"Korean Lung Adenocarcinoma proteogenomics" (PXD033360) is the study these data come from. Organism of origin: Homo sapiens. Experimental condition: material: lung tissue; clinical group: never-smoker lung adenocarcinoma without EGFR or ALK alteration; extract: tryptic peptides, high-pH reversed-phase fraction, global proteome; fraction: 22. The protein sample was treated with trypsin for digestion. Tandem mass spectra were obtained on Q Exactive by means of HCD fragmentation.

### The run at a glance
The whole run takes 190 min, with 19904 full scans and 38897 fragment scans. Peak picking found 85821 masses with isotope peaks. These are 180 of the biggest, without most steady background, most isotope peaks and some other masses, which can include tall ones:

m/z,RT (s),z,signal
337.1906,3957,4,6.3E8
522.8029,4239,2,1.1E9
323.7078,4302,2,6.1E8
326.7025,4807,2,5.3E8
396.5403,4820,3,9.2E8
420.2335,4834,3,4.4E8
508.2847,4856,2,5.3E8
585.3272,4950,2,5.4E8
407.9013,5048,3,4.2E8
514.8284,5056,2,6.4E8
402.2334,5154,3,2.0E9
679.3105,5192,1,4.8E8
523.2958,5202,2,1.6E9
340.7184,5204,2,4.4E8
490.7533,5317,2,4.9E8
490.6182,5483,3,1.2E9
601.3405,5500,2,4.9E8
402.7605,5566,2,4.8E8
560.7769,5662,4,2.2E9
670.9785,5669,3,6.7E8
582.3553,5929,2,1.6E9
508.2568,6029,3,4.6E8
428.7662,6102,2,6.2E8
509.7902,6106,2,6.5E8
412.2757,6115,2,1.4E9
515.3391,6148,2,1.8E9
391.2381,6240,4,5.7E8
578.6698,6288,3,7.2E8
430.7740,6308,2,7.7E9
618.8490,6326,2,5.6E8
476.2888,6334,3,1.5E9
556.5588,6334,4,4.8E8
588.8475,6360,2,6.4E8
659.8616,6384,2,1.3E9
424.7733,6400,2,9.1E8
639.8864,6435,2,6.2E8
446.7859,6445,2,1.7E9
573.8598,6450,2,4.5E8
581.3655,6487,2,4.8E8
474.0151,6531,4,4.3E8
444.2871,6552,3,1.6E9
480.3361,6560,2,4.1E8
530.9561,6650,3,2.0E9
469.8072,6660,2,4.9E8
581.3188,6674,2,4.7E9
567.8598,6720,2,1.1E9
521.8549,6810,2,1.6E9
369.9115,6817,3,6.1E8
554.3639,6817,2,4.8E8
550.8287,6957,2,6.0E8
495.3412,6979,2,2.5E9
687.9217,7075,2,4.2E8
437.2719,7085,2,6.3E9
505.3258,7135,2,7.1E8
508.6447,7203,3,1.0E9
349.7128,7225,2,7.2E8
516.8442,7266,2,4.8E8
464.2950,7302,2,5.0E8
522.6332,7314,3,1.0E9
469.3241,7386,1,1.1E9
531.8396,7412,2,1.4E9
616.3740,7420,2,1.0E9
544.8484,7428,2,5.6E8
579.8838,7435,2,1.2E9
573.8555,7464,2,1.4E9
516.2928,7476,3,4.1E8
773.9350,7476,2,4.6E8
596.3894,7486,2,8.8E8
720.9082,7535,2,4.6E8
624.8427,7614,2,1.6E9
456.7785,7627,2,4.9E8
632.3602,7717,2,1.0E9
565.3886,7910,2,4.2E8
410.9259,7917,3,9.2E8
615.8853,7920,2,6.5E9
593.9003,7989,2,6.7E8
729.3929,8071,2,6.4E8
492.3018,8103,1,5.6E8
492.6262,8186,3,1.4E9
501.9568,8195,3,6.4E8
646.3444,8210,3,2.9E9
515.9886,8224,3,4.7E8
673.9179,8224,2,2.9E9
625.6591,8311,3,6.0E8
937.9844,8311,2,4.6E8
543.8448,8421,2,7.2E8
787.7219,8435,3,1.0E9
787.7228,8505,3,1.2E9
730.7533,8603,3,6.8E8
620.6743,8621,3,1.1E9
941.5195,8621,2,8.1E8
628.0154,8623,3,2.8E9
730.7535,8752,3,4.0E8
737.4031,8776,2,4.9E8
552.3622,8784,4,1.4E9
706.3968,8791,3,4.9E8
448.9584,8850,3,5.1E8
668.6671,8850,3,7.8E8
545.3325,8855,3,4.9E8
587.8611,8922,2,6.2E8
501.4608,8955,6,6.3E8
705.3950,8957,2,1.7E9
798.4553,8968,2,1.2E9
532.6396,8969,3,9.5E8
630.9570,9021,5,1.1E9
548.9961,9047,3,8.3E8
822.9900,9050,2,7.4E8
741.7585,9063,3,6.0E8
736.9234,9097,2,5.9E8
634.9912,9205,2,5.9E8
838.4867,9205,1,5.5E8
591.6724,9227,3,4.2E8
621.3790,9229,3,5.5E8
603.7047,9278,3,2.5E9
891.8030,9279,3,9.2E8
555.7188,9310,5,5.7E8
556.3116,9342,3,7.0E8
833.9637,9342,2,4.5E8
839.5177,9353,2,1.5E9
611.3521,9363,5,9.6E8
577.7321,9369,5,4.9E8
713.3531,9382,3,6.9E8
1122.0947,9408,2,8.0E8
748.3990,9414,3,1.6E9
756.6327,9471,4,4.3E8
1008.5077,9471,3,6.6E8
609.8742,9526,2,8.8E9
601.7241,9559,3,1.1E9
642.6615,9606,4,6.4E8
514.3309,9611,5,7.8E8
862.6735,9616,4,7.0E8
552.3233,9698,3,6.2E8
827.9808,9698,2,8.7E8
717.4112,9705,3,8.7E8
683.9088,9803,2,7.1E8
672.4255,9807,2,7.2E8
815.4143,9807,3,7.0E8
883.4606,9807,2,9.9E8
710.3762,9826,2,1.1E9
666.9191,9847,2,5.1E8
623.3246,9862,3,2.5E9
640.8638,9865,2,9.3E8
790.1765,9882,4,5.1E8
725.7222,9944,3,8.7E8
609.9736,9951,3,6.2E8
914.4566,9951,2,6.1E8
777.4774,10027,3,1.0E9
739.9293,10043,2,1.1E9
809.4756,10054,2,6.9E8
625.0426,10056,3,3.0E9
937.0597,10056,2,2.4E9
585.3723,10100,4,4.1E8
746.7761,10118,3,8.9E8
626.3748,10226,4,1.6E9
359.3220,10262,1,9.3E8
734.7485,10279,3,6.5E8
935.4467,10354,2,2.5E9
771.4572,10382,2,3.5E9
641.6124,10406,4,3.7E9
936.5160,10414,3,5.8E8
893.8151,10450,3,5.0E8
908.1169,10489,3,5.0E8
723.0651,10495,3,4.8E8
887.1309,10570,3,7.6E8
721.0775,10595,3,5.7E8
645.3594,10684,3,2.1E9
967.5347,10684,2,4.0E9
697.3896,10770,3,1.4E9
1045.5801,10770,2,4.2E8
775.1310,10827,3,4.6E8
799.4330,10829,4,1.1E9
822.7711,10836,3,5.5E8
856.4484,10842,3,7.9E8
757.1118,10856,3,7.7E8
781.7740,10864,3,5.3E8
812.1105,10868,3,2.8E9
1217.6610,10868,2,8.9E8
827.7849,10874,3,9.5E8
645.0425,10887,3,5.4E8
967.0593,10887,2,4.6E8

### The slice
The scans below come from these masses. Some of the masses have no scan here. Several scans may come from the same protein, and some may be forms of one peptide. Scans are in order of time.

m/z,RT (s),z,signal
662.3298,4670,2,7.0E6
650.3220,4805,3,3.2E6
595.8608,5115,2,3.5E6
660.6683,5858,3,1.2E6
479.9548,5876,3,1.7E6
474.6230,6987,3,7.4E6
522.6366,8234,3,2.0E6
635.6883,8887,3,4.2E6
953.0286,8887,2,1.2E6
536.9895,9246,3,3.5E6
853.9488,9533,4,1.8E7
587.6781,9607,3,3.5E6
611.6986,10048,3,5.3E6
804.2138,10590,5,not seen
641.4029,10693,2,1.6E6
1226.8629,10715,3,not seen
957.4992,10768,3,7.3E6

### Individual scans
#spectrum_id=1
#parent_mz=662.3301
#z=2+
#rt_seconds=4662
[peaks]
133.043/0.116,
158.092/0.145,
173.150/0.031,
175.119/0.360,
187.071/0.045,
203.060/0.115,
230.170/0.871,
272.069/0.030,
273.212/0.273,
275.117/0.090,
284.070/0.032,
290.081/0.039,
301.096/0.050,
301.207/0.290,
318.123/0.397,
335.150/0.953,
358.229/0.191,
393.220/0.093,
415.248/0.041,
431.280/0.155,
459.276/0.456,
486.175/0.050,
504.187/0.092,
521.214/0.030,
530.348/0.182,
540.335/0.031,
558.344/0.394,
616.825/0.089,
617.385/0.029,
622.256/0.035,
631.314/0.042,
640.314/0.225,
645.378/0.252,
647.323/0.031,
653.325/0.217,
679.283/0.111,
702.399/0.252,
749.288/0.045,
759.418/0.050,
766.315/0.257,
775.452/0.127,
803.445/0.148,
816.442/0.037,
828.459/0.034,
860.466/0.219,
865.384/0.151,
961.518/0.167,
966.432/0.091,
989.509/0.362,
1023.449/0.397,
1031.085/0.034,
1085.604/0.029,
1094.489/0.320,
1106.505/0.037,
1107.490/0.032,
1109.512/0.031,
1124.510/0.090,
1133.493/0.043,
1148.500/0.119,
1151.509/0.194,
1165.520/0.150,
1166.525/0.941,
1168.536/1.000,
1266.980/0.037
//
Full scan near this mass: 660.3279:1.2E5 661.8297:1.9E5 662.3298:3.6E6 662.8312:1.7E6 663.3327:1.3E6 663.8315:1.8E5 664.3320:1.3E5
Fragment annotation:
mz,ion
175.119,y1
335.150,y2
521.214,y4
622.256,y5
679.283,y6
766.315,y7
865.384,y8
966.432,y9
1023.449,y10
301.207,b1
358.229,b2
459.276,b3
558.344,b4
645.378,b5
702.399,b6
803.445,b7
860.466,b8
989.509,b9
158.092,y1-17
318.123,y2-17
504.187,y4-17
749.288,y7-17
540.335,b4-18
273.212,a1
431.280,a3
530.348,a4
617.385,a5
775.452,a7
961.518,a9
653.325,prec-18^2
187.071,int(GE)
272.069,int(EC(+57.02)-18)
290.081,int(EC(+57.02))
133.043,imm. C(cam)
230.170,cleaved tag
Assignment: (+229.16)-AGTVSGTGEC(+57.02)R
Estimated confidence: 99%
Source protein: Laminin subunit alpha-3 (LAMA3, Q16787)

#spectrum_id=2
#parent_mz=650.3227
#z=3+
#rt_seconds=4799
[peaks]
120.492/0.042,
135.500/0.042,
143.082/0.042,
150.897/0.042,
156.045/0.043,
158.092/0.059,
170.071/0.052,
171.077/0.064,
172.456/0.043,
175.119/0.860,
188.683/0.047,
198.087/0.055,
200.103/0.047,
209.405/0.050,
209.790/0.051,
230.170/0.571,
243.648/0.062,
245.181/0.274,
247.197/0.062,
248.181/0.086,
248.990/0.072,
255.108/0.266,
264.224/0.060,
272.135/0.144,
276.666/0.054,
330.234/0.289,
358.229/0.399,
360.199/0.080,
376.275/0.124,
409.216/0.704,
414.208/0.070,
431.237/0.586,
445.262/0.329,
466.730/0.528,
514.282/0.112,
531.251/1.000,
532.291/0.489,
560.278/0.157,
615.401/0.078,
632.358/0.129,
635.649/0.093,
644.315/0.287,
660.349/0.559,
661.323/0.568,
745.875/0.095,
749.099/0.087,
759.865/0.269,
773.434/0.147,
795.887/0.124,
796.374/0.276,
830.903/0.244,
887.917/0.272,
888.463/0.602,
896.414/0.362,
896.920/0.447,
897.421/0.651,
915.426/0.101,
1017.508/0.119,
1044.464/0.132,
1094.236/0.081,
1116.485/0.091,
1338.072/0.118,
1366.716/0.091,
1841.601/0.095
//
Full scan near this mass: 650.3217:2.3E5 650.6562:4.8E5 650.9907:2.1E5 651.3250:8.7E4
Fragment annotation:
mz,ion
175.119,y1
360.199,y3
431.237,y4
560.278,y5
661.323,y6
409.216,y7^2
466.730,y8^2
531.251,y9^2
796.374,y14^2
358.229,b1
445.262,b2
532.291,b3
660.349,b4
773.434,b5
888.463,b6
1017.508,b7
759.865,b11^2
830.903,b13^2
887.917,b14^2
158.092,y1-17
272.135,y2-17
414.208,y4-17
915.426,y8-17
1044.464,y9-17
514.282,b3-18
330.234,a1
632.358,a4
644.315,prec-18^3
143.082,int(AA)
230.170,cleaved tag
Assignment: (+229.16)-QSSQLDEDRTEAANR
Estimated confidence: 99%
Source protein: Serine-protein kinase ATM (ATM, Q13315)

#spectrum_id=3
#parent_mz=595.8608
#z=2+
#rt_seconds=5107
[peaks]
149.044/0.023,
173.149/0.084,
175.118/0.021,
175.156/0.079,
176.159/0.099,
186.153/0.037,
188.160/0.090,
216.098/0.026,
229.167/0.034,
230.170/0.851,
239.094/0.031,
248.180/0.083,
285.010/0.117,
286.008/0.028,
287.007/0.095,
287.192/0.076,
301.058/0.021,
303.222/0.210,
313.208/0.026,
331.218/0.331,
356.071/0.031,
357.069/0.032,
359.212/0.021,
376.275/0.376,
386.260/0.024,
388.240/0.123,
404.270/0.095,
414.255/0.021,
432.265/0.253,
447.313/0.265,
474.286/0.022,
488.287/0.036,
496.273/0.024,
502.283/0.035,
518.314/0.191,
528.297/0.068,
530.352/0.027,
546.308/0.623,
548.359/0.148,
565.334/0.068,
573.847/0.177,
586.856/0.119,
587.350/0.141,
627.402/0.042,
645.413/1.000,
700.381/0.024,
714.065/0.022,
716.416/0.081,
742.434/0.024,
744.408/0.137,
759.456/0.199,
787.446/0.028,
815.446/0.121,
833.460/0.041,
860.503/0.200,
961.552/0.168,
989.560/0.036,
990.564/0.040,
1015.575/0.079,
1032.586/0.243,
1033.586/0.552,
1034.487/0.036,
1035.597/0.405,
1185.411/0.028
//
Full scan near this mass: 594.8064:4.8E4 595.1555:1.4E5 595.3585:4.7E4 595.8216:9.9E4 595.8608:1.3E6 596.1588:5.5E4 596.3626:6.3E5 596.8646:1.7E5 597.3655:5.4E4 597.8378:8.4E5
Fragment annotation:
mz,ion
376.275,y1
447.313,y2
548.359,y3
645.413,y4
759.456,y5
860.503,y6
331.218,b1
432.265,b2
546.308,b3
744.408,b5
815.446,b6
530.352,y3-18
627.402,y4-18
742.434,y5-17
414.255,b2-18
528.297,b3-18
303.222,a1
404.270,a2
518.314,a3
716.416,a5
787.446,a6
586.856,prec-18^2
587.350,prec-17^2
216.098,int(TN)
230.170,cleaved tag
Assignment: (+229.16)-TTNPTAK(+229.16)
Estimated confidence: 99%
Source protein: Talin-1 (TLN1, Q9Y490)

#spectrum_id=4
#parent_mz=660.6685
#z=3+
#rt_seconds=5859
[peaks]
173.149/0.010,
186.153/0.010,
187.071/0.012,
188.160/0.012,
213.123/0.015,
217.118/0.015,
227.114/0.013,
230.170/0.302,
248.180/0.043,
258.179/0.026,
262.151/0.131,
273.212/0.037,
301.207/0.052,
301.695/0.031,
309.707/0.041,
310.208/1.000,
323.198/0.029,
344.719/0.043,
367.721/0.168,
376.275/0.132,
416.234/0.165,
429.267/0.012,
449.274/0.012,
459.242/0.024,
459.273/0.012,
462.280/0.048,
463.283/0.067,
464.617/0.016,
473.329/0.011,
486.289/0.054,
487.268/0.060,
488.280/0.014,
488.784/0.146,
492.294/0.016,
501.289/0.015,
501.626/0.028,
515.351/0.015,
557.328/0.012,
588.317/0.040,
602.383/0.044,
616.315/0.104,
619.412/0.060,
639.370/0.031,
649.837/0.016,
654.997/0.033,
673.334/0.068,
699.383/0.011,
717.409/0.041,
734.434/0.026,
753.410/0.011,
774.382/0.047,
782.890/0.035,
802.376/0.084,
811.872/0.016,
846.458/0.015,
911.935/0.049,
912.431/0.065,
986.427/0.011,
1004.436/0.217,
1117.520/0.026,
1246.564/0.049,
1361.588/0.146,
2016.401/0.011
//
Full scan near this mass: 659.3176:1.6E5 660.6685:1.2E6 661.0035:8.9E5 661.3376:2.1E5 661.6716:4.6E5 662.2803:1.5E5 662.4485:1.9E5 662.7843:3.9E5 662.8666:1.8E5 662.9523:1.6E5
Fragment annotation:
mz,ion
376.275,y1
619.412,y3
310.208,y3^2
734.434,y4
367.721,y4^2
488.784,y6^2
782.890,y12^2
301.207,b1
416.234,b2
487.268,b3
616.315,b4
673.334,b5
802.376,b6
1004.436,b8
1117.520,b9
1246.564,b10
1361.588,b11
515.351,y2-17
258.179,y2-17^2
602.383,y3-17
301.695,y3-17^2
717.409,y4-17
846.458,y5-17
986.427,b8-18
273.212,a1
459.273,a3
588.317,a4
774.382,a6
654.997,prec-17^3
187.071,int(DA)
230.170,cleaved tag
Assignment: (+229.16)-ADAEGESDLEN(+0.98)SRK(+229.16)
Estimated confidence: 99%
Source protein: Talin-1 (TLN1, Q9Y490)

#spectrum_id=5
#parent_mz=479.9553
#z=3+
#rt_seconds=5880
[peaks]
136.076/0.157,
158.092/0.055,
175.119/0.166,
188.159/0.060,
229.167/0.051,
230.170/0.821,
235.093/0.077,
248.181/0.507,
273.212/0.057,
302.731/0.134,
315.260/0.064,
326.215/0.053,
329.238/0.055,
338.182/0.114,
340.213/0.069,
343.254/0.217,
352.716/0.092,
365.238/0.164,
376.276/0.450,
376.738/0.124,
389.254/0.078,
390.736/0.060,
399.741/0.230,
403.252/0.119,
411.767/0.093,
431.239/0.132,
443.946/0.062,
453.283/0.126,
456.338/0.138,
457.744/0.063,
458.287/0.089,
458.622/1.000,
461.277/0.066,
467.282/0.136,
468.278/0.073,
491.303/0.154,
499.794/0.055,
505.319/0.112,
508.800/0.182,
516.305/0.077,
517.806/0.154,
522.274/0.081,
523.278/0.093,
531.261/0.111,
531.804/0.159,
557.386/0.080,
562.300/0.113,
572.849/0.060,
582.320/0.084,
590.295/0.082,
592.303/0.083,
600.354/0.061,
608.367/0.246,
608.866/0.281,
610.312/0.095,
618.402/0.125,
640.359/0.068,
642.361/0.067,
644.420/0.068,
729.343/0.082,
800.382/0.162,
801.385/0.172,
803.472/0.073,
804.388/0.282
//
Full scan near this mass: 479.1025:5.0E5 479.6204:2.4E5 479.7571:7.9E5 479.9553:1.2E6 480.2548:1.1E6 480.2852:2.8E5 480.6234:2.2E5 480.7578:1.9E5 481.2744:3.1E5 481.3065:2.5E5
Fragment annotation:
mz,ion
376.276,y1
491.303,y2
343.254,b1
456.338,b2
557.386,b3
644.420,b4
523.278,b7-17^2
315.260,a1
458.622,prec-64^3
230.170,cleaved tag
Assignment: (+229.16)-LITSM(+15.99)RDK(+229.16)
Estimated confidence: 99%
Source protein: Talin-1 (TLN1, Q9Y490)

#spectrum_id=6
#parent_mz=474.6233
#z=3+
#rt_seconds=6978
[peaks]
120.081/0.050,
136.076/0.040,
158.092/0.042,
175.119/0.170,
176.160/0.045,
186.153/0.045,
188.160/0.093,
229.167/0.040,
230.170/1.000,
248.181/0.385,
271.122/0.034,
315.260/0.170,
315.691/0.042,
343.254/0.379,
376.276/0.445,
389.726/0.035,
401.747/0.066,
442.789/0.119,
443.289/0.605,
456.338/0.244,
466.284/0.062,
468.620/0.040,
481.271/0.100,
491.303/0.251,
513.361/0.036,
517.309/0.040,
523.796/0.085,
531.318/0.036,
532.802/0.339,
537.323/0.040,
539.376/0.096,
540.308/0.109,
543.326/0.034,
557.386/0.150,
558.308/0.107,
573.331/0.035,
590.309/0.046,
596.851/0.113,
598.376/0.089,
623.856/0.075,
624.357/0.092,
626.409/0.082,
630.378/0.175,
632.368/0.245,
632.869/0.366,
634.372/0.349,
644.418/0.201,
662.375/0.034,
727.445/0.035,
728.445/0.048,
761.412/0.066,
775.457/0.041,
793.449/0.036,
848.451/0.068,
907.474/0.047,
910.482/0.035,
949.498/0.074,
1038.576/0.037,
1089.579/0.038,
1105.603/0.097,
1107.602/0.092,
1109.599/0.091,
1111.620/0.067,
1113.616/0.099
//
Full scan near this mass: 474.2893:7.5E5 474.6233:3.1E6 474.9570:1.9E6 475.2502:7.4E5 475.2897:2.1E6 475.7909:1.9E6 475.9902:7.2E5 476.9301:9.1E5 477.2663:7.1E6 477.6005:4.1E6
Against scan 5, the neutral mass is about 16.00 Da lighter. The peaks in common include scan 5's b1, b2, b3, b4, y1 and y2.
Fragment annotation:
mz,ion
376.276,y1
491.303,y2
389.726,y4^2
540.308,y7^2
343.254,b1
456.338,b2
557.386,b3
644.418,b4
775.457,b5
466.284,b6^2
523.796,b7^2
630.378,y3-17
315.691,y3-17^2
761.412,y4-17
848.451,y5-17
949.498,y6-17
539.376,b3-18
626.409,b4-18
315.260,a1
468.620,prec-18^3
230.170,cleaved tag
Assignment: (+229.16)-LITSMRDK(+229.16)
Estimated confidence: 99%
Source protein: Talin-1 (TLN1, Q9Y490)

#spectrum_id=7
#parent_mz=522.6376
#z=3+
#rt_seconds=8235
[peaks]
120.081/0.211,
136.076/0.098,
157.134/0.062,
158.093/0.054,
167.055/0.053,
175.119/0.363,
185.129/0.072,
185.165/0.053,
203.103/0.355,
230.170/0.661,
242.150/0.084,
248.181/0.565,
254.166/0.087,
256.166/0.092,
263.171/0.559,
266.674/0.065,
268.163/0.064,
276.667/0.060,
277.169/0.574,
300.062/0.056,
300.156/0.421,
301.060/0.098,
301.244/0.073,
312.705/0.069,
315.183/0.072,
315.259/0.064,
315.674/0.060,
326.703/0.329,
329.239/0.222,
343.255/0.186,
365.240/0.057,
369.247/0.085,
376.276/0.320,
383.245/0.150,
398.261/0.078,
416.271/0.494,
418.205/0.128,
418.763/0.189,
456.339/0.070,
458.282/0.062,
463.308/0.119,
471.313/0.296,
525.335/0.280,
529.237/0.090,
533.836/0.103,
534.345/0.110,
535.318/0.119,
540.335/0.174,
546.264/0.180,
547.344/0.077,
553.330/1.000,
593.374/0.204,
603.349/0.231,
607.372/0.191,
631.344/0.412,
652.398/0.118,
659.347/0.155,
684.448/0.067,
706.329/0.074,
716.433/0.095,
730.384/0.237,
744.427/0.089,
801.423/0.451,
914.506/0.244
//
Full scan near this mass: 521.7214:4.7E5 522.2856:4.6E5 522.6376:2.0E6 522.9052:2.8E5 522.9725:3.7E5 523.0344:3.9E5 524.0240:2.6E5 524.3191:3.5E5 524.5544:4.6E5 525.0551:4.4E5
Fragment annotation:
mz,ion
175.119,y1
418.205,y4
546.264,y5
659.347,y6
730.384,y7
801.423,y8
914.506,y9
329.239,b1
416.271,b2
553.330,b3
277.169,b3^2
652.398,b4
326.703,b4^2
383.245,b5^2
418.763,b6^2
158.093,y1-17
529.237,y5-17
398.261,b2-18
535.318,b3-18
268.163,b3-18^2
301.244,a1
525.335,a3
157.134,int(LA-28)
185.129,int(LA)
242.150,int(LQ)
256.166,int(LAA)
230.170,cleaved tag
Assignment: (+229.16)-VSHVLAALQAGN(+0.98)R
Estimated confidence: 98%
Source protein: Talin-1 (TLN1, Q9Y490)

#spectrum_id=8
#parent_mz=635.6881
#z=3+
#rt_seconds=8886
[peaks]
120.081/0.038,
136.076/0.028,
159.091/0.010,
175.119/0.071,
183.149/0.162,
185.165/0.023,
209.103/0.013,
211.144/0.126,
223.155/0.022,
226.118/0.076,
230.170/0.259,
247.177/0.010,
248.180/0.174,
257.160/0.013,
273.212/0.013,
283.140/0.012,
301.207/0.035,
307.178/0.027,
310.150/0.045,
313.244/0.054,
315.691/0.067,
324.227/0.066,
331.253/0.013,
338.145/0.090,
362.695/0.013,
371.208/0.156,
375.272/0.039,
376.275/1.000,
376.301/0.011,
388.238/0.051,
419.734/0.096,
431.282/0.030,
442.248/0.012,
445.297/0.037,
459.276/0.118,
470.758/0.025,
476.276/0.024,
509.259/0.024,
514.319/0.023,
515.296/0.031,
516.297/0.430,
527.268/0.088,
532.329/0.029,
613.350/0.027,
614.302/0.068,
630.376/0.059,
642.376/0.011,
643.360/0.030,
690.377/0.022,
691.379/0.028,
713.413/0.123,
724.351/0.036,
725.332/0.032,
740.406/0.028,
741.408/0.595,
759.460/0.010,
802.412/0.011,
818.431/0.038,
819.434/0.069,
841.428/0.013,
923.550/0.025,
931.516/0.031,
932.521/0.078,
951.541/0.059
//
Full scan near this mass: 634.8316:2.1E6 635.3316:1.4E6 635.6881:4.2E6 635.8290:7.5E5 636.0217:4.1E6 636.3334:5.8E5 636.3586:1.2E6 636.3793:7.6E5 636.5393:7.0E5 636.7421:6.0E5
Fragment annotation:
mz,ion
376.275,y1
527.268,y2
614.302,y3
841.428,y5
301.207,b1
388.238,b2
459.276,b3
516.297,b4
613.350,b5
741.408,b6
951.541,b8
509.259,y2-18
724.351,y4-18
725.332,y4-17
273.212,a1
431.282,a3
713.413,a6
923.550,a8
183.149,int(PL-28)
211.144,int(PL)
226.118,int(PQ)
283.140,int(GPQ)
324.227,int(PLL)
230.170,cleaved tag
Assignment: (+229.16)-ASAGPQPLLVQSC(+47.98)K(+229.16)
Estimated confidence: 90%
Source protein: Talin-1 (TLN1, Q9Y490)

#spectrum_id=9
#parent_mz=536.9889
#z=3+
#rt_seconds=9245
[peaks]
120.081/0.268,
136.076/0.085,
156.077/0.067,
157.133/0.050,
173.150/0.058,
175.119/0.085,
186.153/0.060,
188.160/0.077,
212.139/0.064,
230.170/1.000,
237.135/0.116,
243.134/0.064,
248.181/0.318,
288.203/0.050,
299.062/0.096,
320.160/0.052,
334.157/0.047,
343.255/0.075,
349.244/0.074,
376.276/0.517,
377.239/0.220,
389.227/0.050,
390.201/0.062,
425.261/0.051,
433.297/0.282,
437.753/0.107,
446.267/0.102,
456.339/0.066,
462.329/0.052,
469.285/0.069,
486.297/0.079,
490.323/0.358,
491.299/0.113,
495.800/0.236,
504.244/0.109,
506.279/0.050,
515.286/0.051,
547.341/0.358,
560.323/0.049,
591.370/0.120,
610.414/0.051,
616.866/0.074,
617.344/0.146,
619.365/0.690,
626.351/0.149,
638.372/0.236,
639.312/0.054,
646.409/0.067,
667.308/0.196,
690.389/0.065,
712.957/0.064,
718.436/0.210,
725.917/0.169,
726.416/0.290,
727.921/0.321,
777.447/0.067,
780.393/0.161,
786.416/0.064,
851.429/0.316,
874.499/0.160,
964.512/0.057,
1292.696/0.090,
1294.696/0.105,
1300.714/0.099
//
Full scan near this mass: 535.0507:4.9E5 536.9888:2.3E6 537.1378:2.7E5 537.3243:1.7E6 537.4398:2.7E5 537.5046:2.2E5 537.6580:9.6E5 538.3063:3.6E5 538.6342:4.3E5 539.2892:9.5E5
Fragment annotation:
mz,ion
376.276,y1
491.299,y2
638.372,y3
446.267,y5^2
495.800,y6^2
560.323,y7^2
616.866,y8^2
377.239,b1
490.323,b2
619.365,b3
718.436,b4
486.297,b6^2
617.344,b8^2
777.447,y4-17
389.227,y4-17^2
874.499,y5-17
437.753,y5-17^2
349.244,a1
462.329,a2
591.370,a3
243.134,int(LE)
120.081,imm. F
230.170,cleaved tag
Assignment: (+229.16)-FLEVPRFDK(+229.16)
Estimated confidence: 99%
Source protein: Serine-protein kinase ATM (ATM, Q13315)

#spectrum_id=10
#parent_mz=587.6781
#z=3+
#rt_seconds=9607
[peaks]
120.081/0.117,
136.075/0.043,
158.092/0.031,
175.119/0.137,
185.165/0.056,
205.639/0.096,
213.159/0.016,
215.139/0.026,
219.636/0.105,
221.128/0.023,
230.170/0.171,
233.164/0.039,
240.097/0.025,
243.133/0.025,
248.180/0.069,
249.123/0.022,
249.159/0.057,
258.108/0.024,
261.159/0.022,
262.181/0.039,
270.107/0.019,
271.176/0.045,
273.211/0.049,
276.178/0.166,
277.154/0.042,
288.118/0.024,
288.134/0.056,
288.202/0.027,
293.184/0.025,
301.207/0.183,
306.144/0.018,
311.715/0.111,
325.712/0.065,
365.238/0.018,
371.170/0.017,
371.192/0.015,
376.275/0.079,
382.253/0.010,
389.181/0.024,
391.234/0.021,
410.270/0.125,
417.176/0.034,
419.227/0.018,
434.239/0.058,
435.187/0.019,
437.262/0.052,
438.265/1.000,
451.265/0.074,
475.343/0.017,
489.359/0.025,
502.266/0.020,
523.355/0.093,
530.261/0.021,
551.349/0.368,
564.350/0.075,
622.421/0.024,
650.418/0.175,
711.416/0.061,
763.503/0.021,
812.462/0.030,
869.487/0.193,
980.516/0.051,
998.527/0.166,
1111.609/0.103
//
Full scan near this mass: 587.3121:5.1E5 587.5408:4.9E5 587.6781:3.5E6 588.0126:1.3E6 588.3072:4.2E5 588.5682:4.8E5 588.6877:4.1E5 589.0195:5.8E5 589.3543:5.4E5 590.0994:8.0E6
Fragment annotation:
mz,ion
175.119,y1
288.202,y2
451.265,y3
564.350,y4
711.416,y5
812.462,y6
869.487,y7
998.527,y8
1111.609,y9
301.207,b1
438.265,b2
219.636,b2^2
551.349,b3
276.178,b3^2
650.418,b4
325.712,b4^2
763.503,b5
382.253,b5^2
158.092,y1-17
271.176,y2-17
434.239,y3-17
980.516,y8-18
273.211,a1
410.270,a2
523.355,a3
622.421,a4
185.165,int(LV-28)
213.159,int(LV)
215.139,int(IE-28)
221.128,int(TF-28)
233.164,int(FI-28)
243.133,int(IE)
249.123,int(TF)
249.159,int(IY-28)
261.159,int(FI)
270.107,int(EGT-18)
277.154,int(IY)
288.118,int(EGT)
288.134,int(GTF-18)
306.144,int(GTF)
419.227,int(GTFI)
435.187,int(EGTF)
120.081,imm. F
136.075,imm. Y
230.170,cleaved tag
Assignment: (+229.16)-AHLVIEGTFIYLR
Estimated confidence: 99%
Source protein: Collagen alpha-1(XV) chain (COL15A1, P39059)

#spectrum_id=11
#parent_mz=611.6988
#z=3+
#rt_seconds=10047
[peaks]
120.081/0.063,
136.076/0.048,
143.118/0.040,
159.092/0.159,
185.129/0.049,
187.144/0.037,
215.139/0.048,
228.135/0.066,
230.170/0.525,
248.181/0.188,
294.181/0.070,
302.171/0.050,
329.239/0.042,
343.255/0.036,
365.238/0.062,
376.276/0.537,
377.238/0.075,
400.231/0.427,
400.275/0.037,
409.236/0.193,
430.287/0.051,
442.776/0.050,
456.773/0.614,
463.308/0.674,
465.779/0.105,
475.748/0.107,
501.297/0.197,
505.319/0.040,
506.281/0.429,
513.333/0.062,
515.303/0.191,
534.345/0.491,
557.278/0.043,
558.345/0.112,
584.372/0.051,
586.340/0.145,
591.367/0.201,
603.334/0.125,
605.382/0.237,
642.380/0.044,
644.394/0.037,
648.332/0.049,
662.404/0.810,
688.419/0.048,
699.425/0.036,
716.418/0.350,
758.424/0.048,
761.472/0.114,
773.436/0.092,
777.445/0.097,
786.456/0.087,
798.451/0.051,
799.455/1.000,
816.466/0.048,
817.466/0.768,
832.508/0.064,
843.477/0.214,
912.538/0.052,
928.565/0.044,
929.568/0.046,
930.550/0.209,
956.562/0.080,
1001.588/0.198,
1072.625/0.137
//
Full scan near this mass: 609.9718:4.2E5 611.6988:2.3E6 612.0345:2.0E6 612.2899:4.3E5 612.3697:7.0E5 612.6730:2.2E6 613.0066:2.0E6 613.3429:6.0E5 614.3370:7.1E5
Fragment annotation:
mz,ion
376.276,y1
463.308,y2
534.345,y3
605.382,y4
662.404,y5
761.472,y6
832.508,y7
377.238,b1
506.281,b2
603.334,b3
716.418,b4
817.466,b5
930.550,b6
1001.588,b7
1072.625,b8
644.394,y5-18
799.455,b5-18
912.538,b6-18
688.419,a4
185.129,int(LA)
187.144,int(LT-28)
215.139,int(LT)
228.135,int(AVG)
120.081,imm. F
230.170,cleaved tag
Assignment: (+229.16)-FEPLTLAAVGAASK(+229.16)
Estimated confidence: 99%
Source protein: Talin-1 (TLN1, Q9Y490)

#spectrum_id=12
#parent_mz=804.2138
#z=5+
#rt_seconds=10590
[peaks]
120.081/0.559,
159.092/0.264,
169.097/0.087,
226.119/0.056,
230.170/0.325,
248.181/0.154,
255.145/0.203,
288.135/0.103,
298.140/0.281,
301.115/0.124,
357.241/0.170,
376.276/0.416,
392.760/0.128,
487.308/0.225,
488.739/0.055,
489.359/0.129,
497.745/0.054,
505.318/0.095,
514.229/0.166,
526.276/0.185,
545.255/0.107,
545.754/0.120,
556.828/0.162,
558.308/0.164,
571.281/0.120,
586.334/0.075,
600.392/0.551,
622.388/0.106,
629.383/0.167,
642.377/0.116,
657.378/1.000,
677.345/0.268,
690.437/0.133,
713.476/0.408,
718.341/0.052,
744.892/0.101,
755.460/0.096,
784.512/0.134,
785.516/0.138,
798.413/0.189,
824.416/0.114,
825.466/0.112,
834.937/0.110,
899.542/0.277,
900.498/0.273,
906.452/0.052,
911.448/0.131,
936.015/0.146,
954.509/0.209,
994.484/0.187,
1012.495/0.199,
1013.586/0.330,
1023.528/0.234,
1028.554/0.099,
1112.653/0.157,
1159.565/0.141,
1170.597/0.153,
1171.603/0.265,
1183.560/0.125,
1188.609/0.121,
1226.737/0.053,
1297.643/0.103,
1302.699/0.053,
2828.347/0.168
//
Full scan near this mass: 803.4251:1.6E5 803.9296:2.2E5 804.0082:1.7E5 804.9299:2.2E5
Fragment annotation:
mz,ion
376.276,y1
489.359,y2
690.437,y4
622.388,y9^2
900.498,y14^2
936.015,y15^2
1028.554,y17^2
677.345,b4
824.416,b5
911.448,b6
1012.495,b7
1159.565,b8
1226.737,y9-17
994.484,b7-18
301.115,int(GQD)
120.081,imm. F
230.170,cleaved tag
Assignment: (+229.16)-FGQDFSTFLEAGVEMAGQAPSQEDRAQVVSNLK(+229.16) isolated at M+2
Estimated confidence: 90%
Source protein: Talin-1 (TLN1, Q9Y490)

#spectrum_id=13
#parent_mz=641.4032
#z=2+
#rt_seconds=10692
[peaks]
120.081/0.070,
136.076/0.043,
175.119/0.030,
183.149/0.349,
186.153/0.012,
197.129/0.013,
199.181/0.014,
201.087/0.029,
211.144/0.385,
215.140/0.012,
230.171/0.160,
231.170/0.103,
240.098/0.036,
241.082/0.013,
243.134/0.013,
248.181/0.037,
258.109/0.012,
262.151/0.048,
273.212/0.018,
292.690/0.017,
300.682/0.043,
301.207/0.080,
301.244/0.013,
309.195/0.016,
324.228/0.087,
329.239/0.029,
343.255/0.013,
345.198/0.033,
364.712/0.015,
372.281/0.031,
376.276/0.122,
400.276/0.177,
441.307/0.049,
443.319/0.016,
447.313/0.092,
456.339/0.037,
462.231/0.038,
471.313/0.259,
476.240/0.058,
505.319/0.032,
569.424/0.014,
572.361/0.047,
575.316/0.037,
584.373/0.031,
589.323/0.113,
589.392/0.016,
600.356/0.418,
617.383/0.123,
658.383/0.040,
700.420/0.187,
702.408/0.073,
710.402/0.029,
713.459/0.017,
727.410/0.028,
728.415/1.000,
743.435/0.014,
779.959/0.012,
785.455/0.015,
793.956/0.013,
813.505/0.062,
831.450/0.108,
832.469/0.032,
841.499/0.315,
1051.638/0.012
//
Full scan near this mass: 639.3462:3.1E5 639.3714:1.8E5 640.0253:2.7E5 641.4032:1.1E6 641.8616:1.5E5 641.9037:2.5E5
Fragment annotation:
mz,ion
231.170,y2
441.307,y4
301.207,b1
400.276,b2
471.313,b3
600.356,b4
728.415,b5
841.499,b6
1051.638,b8
710.402,b5-18
273.212,a1
372.281,a2
443.319,a3
572.361,a4
700.420,a5
813.505,a6
183.149,int(IP-28)
201.087,int(AE)
211.144,int(IP)
240.098,int(EQ-18)
258.109,int(EQ)
324.228,int(IPL)
230.171,cleaved tag
Assignment: (+229.16)-AVAEQIPLLV
Estimated confidence: 99%
Source protein: Talin-1 (TLN1, Q9Y490)

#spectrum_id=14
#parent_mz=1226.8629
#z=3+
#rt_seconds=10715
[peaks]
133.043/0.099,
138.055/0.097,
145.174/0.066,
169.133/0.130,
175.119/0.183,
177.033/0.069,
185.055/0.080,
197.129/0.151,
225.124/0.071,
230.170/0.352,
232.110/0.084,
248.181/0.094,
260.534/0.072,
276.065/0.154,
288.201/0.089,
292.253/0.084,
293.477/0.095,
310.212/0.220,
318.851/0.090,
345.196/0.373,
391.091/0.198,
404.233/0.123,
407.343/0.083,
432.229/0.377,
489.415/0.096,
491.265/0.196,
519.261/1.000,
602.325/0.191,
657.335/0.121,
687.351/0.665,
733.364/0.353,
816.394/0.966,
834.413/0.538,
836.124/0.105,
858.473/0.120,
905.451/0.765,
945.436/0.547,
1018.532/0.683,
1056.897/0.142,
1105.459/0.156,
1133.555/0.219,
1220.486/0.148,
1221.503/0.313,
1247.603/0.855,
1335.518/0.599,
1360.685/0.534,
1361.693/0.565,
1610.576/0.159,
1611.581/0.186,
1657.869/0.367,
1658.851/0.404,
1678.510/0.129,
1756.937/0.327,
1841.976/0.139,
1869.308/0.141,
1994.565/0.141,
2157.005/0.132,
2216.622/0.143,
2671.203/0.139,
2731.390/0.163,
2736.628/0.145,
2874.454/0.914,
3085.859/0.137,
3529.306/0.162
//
Fragment annotation:
mz,ion
175.119,y1
288.201,y2
602.325,y5
733.364,y6
834.413,y7
905.451,y8
1018.532,y9
1133.555,y10
1247.603,y11
1360.685,y12
345.196,b1
432.229,b2
519.261,b3
687.351,b5
816.394,b6
945.436,b7
1105.459,b8
1220.486,b9
1335.518,b10
1610.576,b12
404.233,a2
491.265,a3
276.065,int(C(+57.02)D)
391.091,int(C(+57.02)DD)
133.043,imm. C(cam)
230.170,cleaved tag
1361.693,y12+i
1611.581,b12+i
Assignment: (+229.16)-DSSPAEEC(+57.02)DDC(+57.02)DSC(+57.02)VM(+15.99)TLLNDLATMGEQLR isolated at M+1
Estimated confidence: 99%
Source protein: Laminin subunit alpha-3 (LAMA3, Q16787)

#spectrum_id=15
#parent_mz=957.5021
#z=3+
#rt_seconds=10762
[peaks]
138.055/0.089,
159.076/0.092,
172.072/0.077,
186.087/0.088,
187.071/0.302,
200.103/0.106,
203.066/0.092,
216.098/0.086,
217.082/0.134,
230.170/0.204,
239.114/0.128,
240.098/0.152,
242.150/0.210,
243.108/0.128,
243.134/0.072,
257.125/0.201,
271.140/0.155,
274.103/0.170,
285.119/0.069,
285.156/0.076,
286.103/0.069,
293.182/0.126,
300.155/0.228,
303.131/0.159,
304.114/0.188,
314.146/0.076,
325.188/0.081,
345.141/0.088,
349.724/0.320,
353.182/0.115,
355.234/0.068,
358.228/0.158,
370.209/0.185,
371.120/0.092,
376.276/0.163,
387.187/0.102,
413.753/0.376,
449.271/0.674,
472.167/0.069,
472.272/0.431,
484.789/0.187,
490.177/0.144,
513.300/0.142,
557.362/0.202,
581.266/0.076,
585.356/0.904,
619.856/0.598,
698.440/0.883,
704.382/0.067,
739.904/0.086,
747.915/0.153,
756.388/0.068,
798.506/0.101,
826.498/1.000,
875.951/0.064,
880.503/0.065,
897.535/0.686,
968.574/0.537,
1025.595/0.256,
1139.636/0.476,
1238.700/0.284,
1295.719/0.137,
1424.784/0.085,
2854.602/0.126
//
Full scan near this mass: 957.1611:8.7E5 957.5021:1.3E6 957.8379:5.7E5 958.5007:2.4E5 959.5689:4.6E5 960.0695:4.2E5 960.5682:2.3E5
Fragment annotation:
mz,ion
358.228,b1
472.272,b2
585.356,b3
698.440,b4
826.498,b5
897.535,b6
968.574,b7
1025.595,b8
1139.636,b9
1238.700,b10
1295.719,b11
217.082,y2-18
304.114,y3-18
490.177,y5-18
880.503,b6-17
557.362,a3
798.506,a5
159.076,int(AS)
172.072,int(GN)
186.087,int(GQ)
187.071,int(GE)
200.103,int(QA)
203.066,int(SD)
216.098,int(ASG)
242.150,int(LQ)
243.108,int(AGN)
243.134,int(EL)
257.125,int(QQ)
271.140,int(QAA)
274.103,int(SGE)
285.156,int(VGQ)
300.155,int(GEL)
314.146,int(AAGN)
345.141,int(ASGE)
355.234,int(LLQ)
370.209,int(LQQ)
387.187,int(SGEL)
230.170,cleaved tag
Assignment: (+229.16)-QNLLQAAGNVGQASGELLQQIGESDT
Estimated confidence: 90%
Source protein: Talin-1 (TLN1, Q9Y490)

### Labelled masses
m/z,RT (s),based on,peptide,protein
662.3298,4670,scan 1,(+229.16)-AGTVSGTGEC(+57.02)R,LAMA3
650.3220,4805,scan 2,(+229.16)-QSSQLDEDRTEAANR,ATM
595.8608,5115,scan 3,(+229.16)-TTNPTAK(+229.16),TLN1
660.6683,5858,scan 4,(+229.16)-ADAEGESDLEN(+0.98)SRK(+229.16),TLN1
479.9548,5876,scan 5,(+229.16)-LITSM(+15.99)RDK(+229.16),TLN1
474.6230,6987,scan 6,(+229.16)-LITSMRDK(+229.16),TLN1
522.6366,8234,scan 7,(+229.16)-VSHVLAALQAGN(+0.98)R,TLN1
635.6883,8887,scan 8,(+229.16)-ASAGPQPLLVQSC(+47.98)K(+229.16),TLN1
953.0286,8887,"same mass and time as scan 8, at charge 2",(+229.16)-ASAGPQPLLVQSC(+47.98)K(+229.16),TLN1
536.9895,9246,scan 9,(+229.16)-FLEVPRFDK(+229.16),ATM
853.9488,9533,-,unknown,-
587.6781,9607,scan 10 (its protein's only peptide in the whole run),(+229.16)-AHLVIEGTFIYLR,COL15A1 (rests on one peptide)
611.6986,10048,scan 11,(+229.16)-FEPLTLAAVGAASK(+229.16),TLN1
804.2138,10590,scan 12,(+229.16)-FGQDFSTFLEAGVEMAGQAPSQEDRAQVVSNLK(+229.16) isolated at M+2,TLN1
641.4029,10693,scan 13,(+229.16)-AVAEQIPLLV,TLN1
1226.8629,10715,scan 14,(+229.16)-DSSPAEEC(+57.02)DDC(+57.02)DSC(+57.02)VM(+15.99)TLLNDLATMGEQLR isolated at M+1,LAMA3
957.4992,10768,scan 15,(+229.16)-QNLLQAAGNVGQASGELLQQIGESDT,TLN1

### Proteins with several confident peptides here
- Scans 1 and 14: 2 peptides of Laminin subunit alpha-3 (LAMA3, Q16787). These scans cover residues 636-646 and 1812-1841 of its 3333 residues.
- Scans 2 and 9: 2 peptides of Serine-protein kinase ATM (ATM, Q13315). These scans cover residues 1774-1782 and 2590-2604 of its 3056 residues.
- Scans 3, 4, 5, 6, 7, 8, 11, 12, 13 and 15: 9 peptides of Talin-1 (TLN1, Q9Y490). These scans cover residues 635-660, 842-855, 944-967, 1274-1306, 1516-1522, 1647-1654, 1738-1751 and 1961-1973 of its 2541 residues.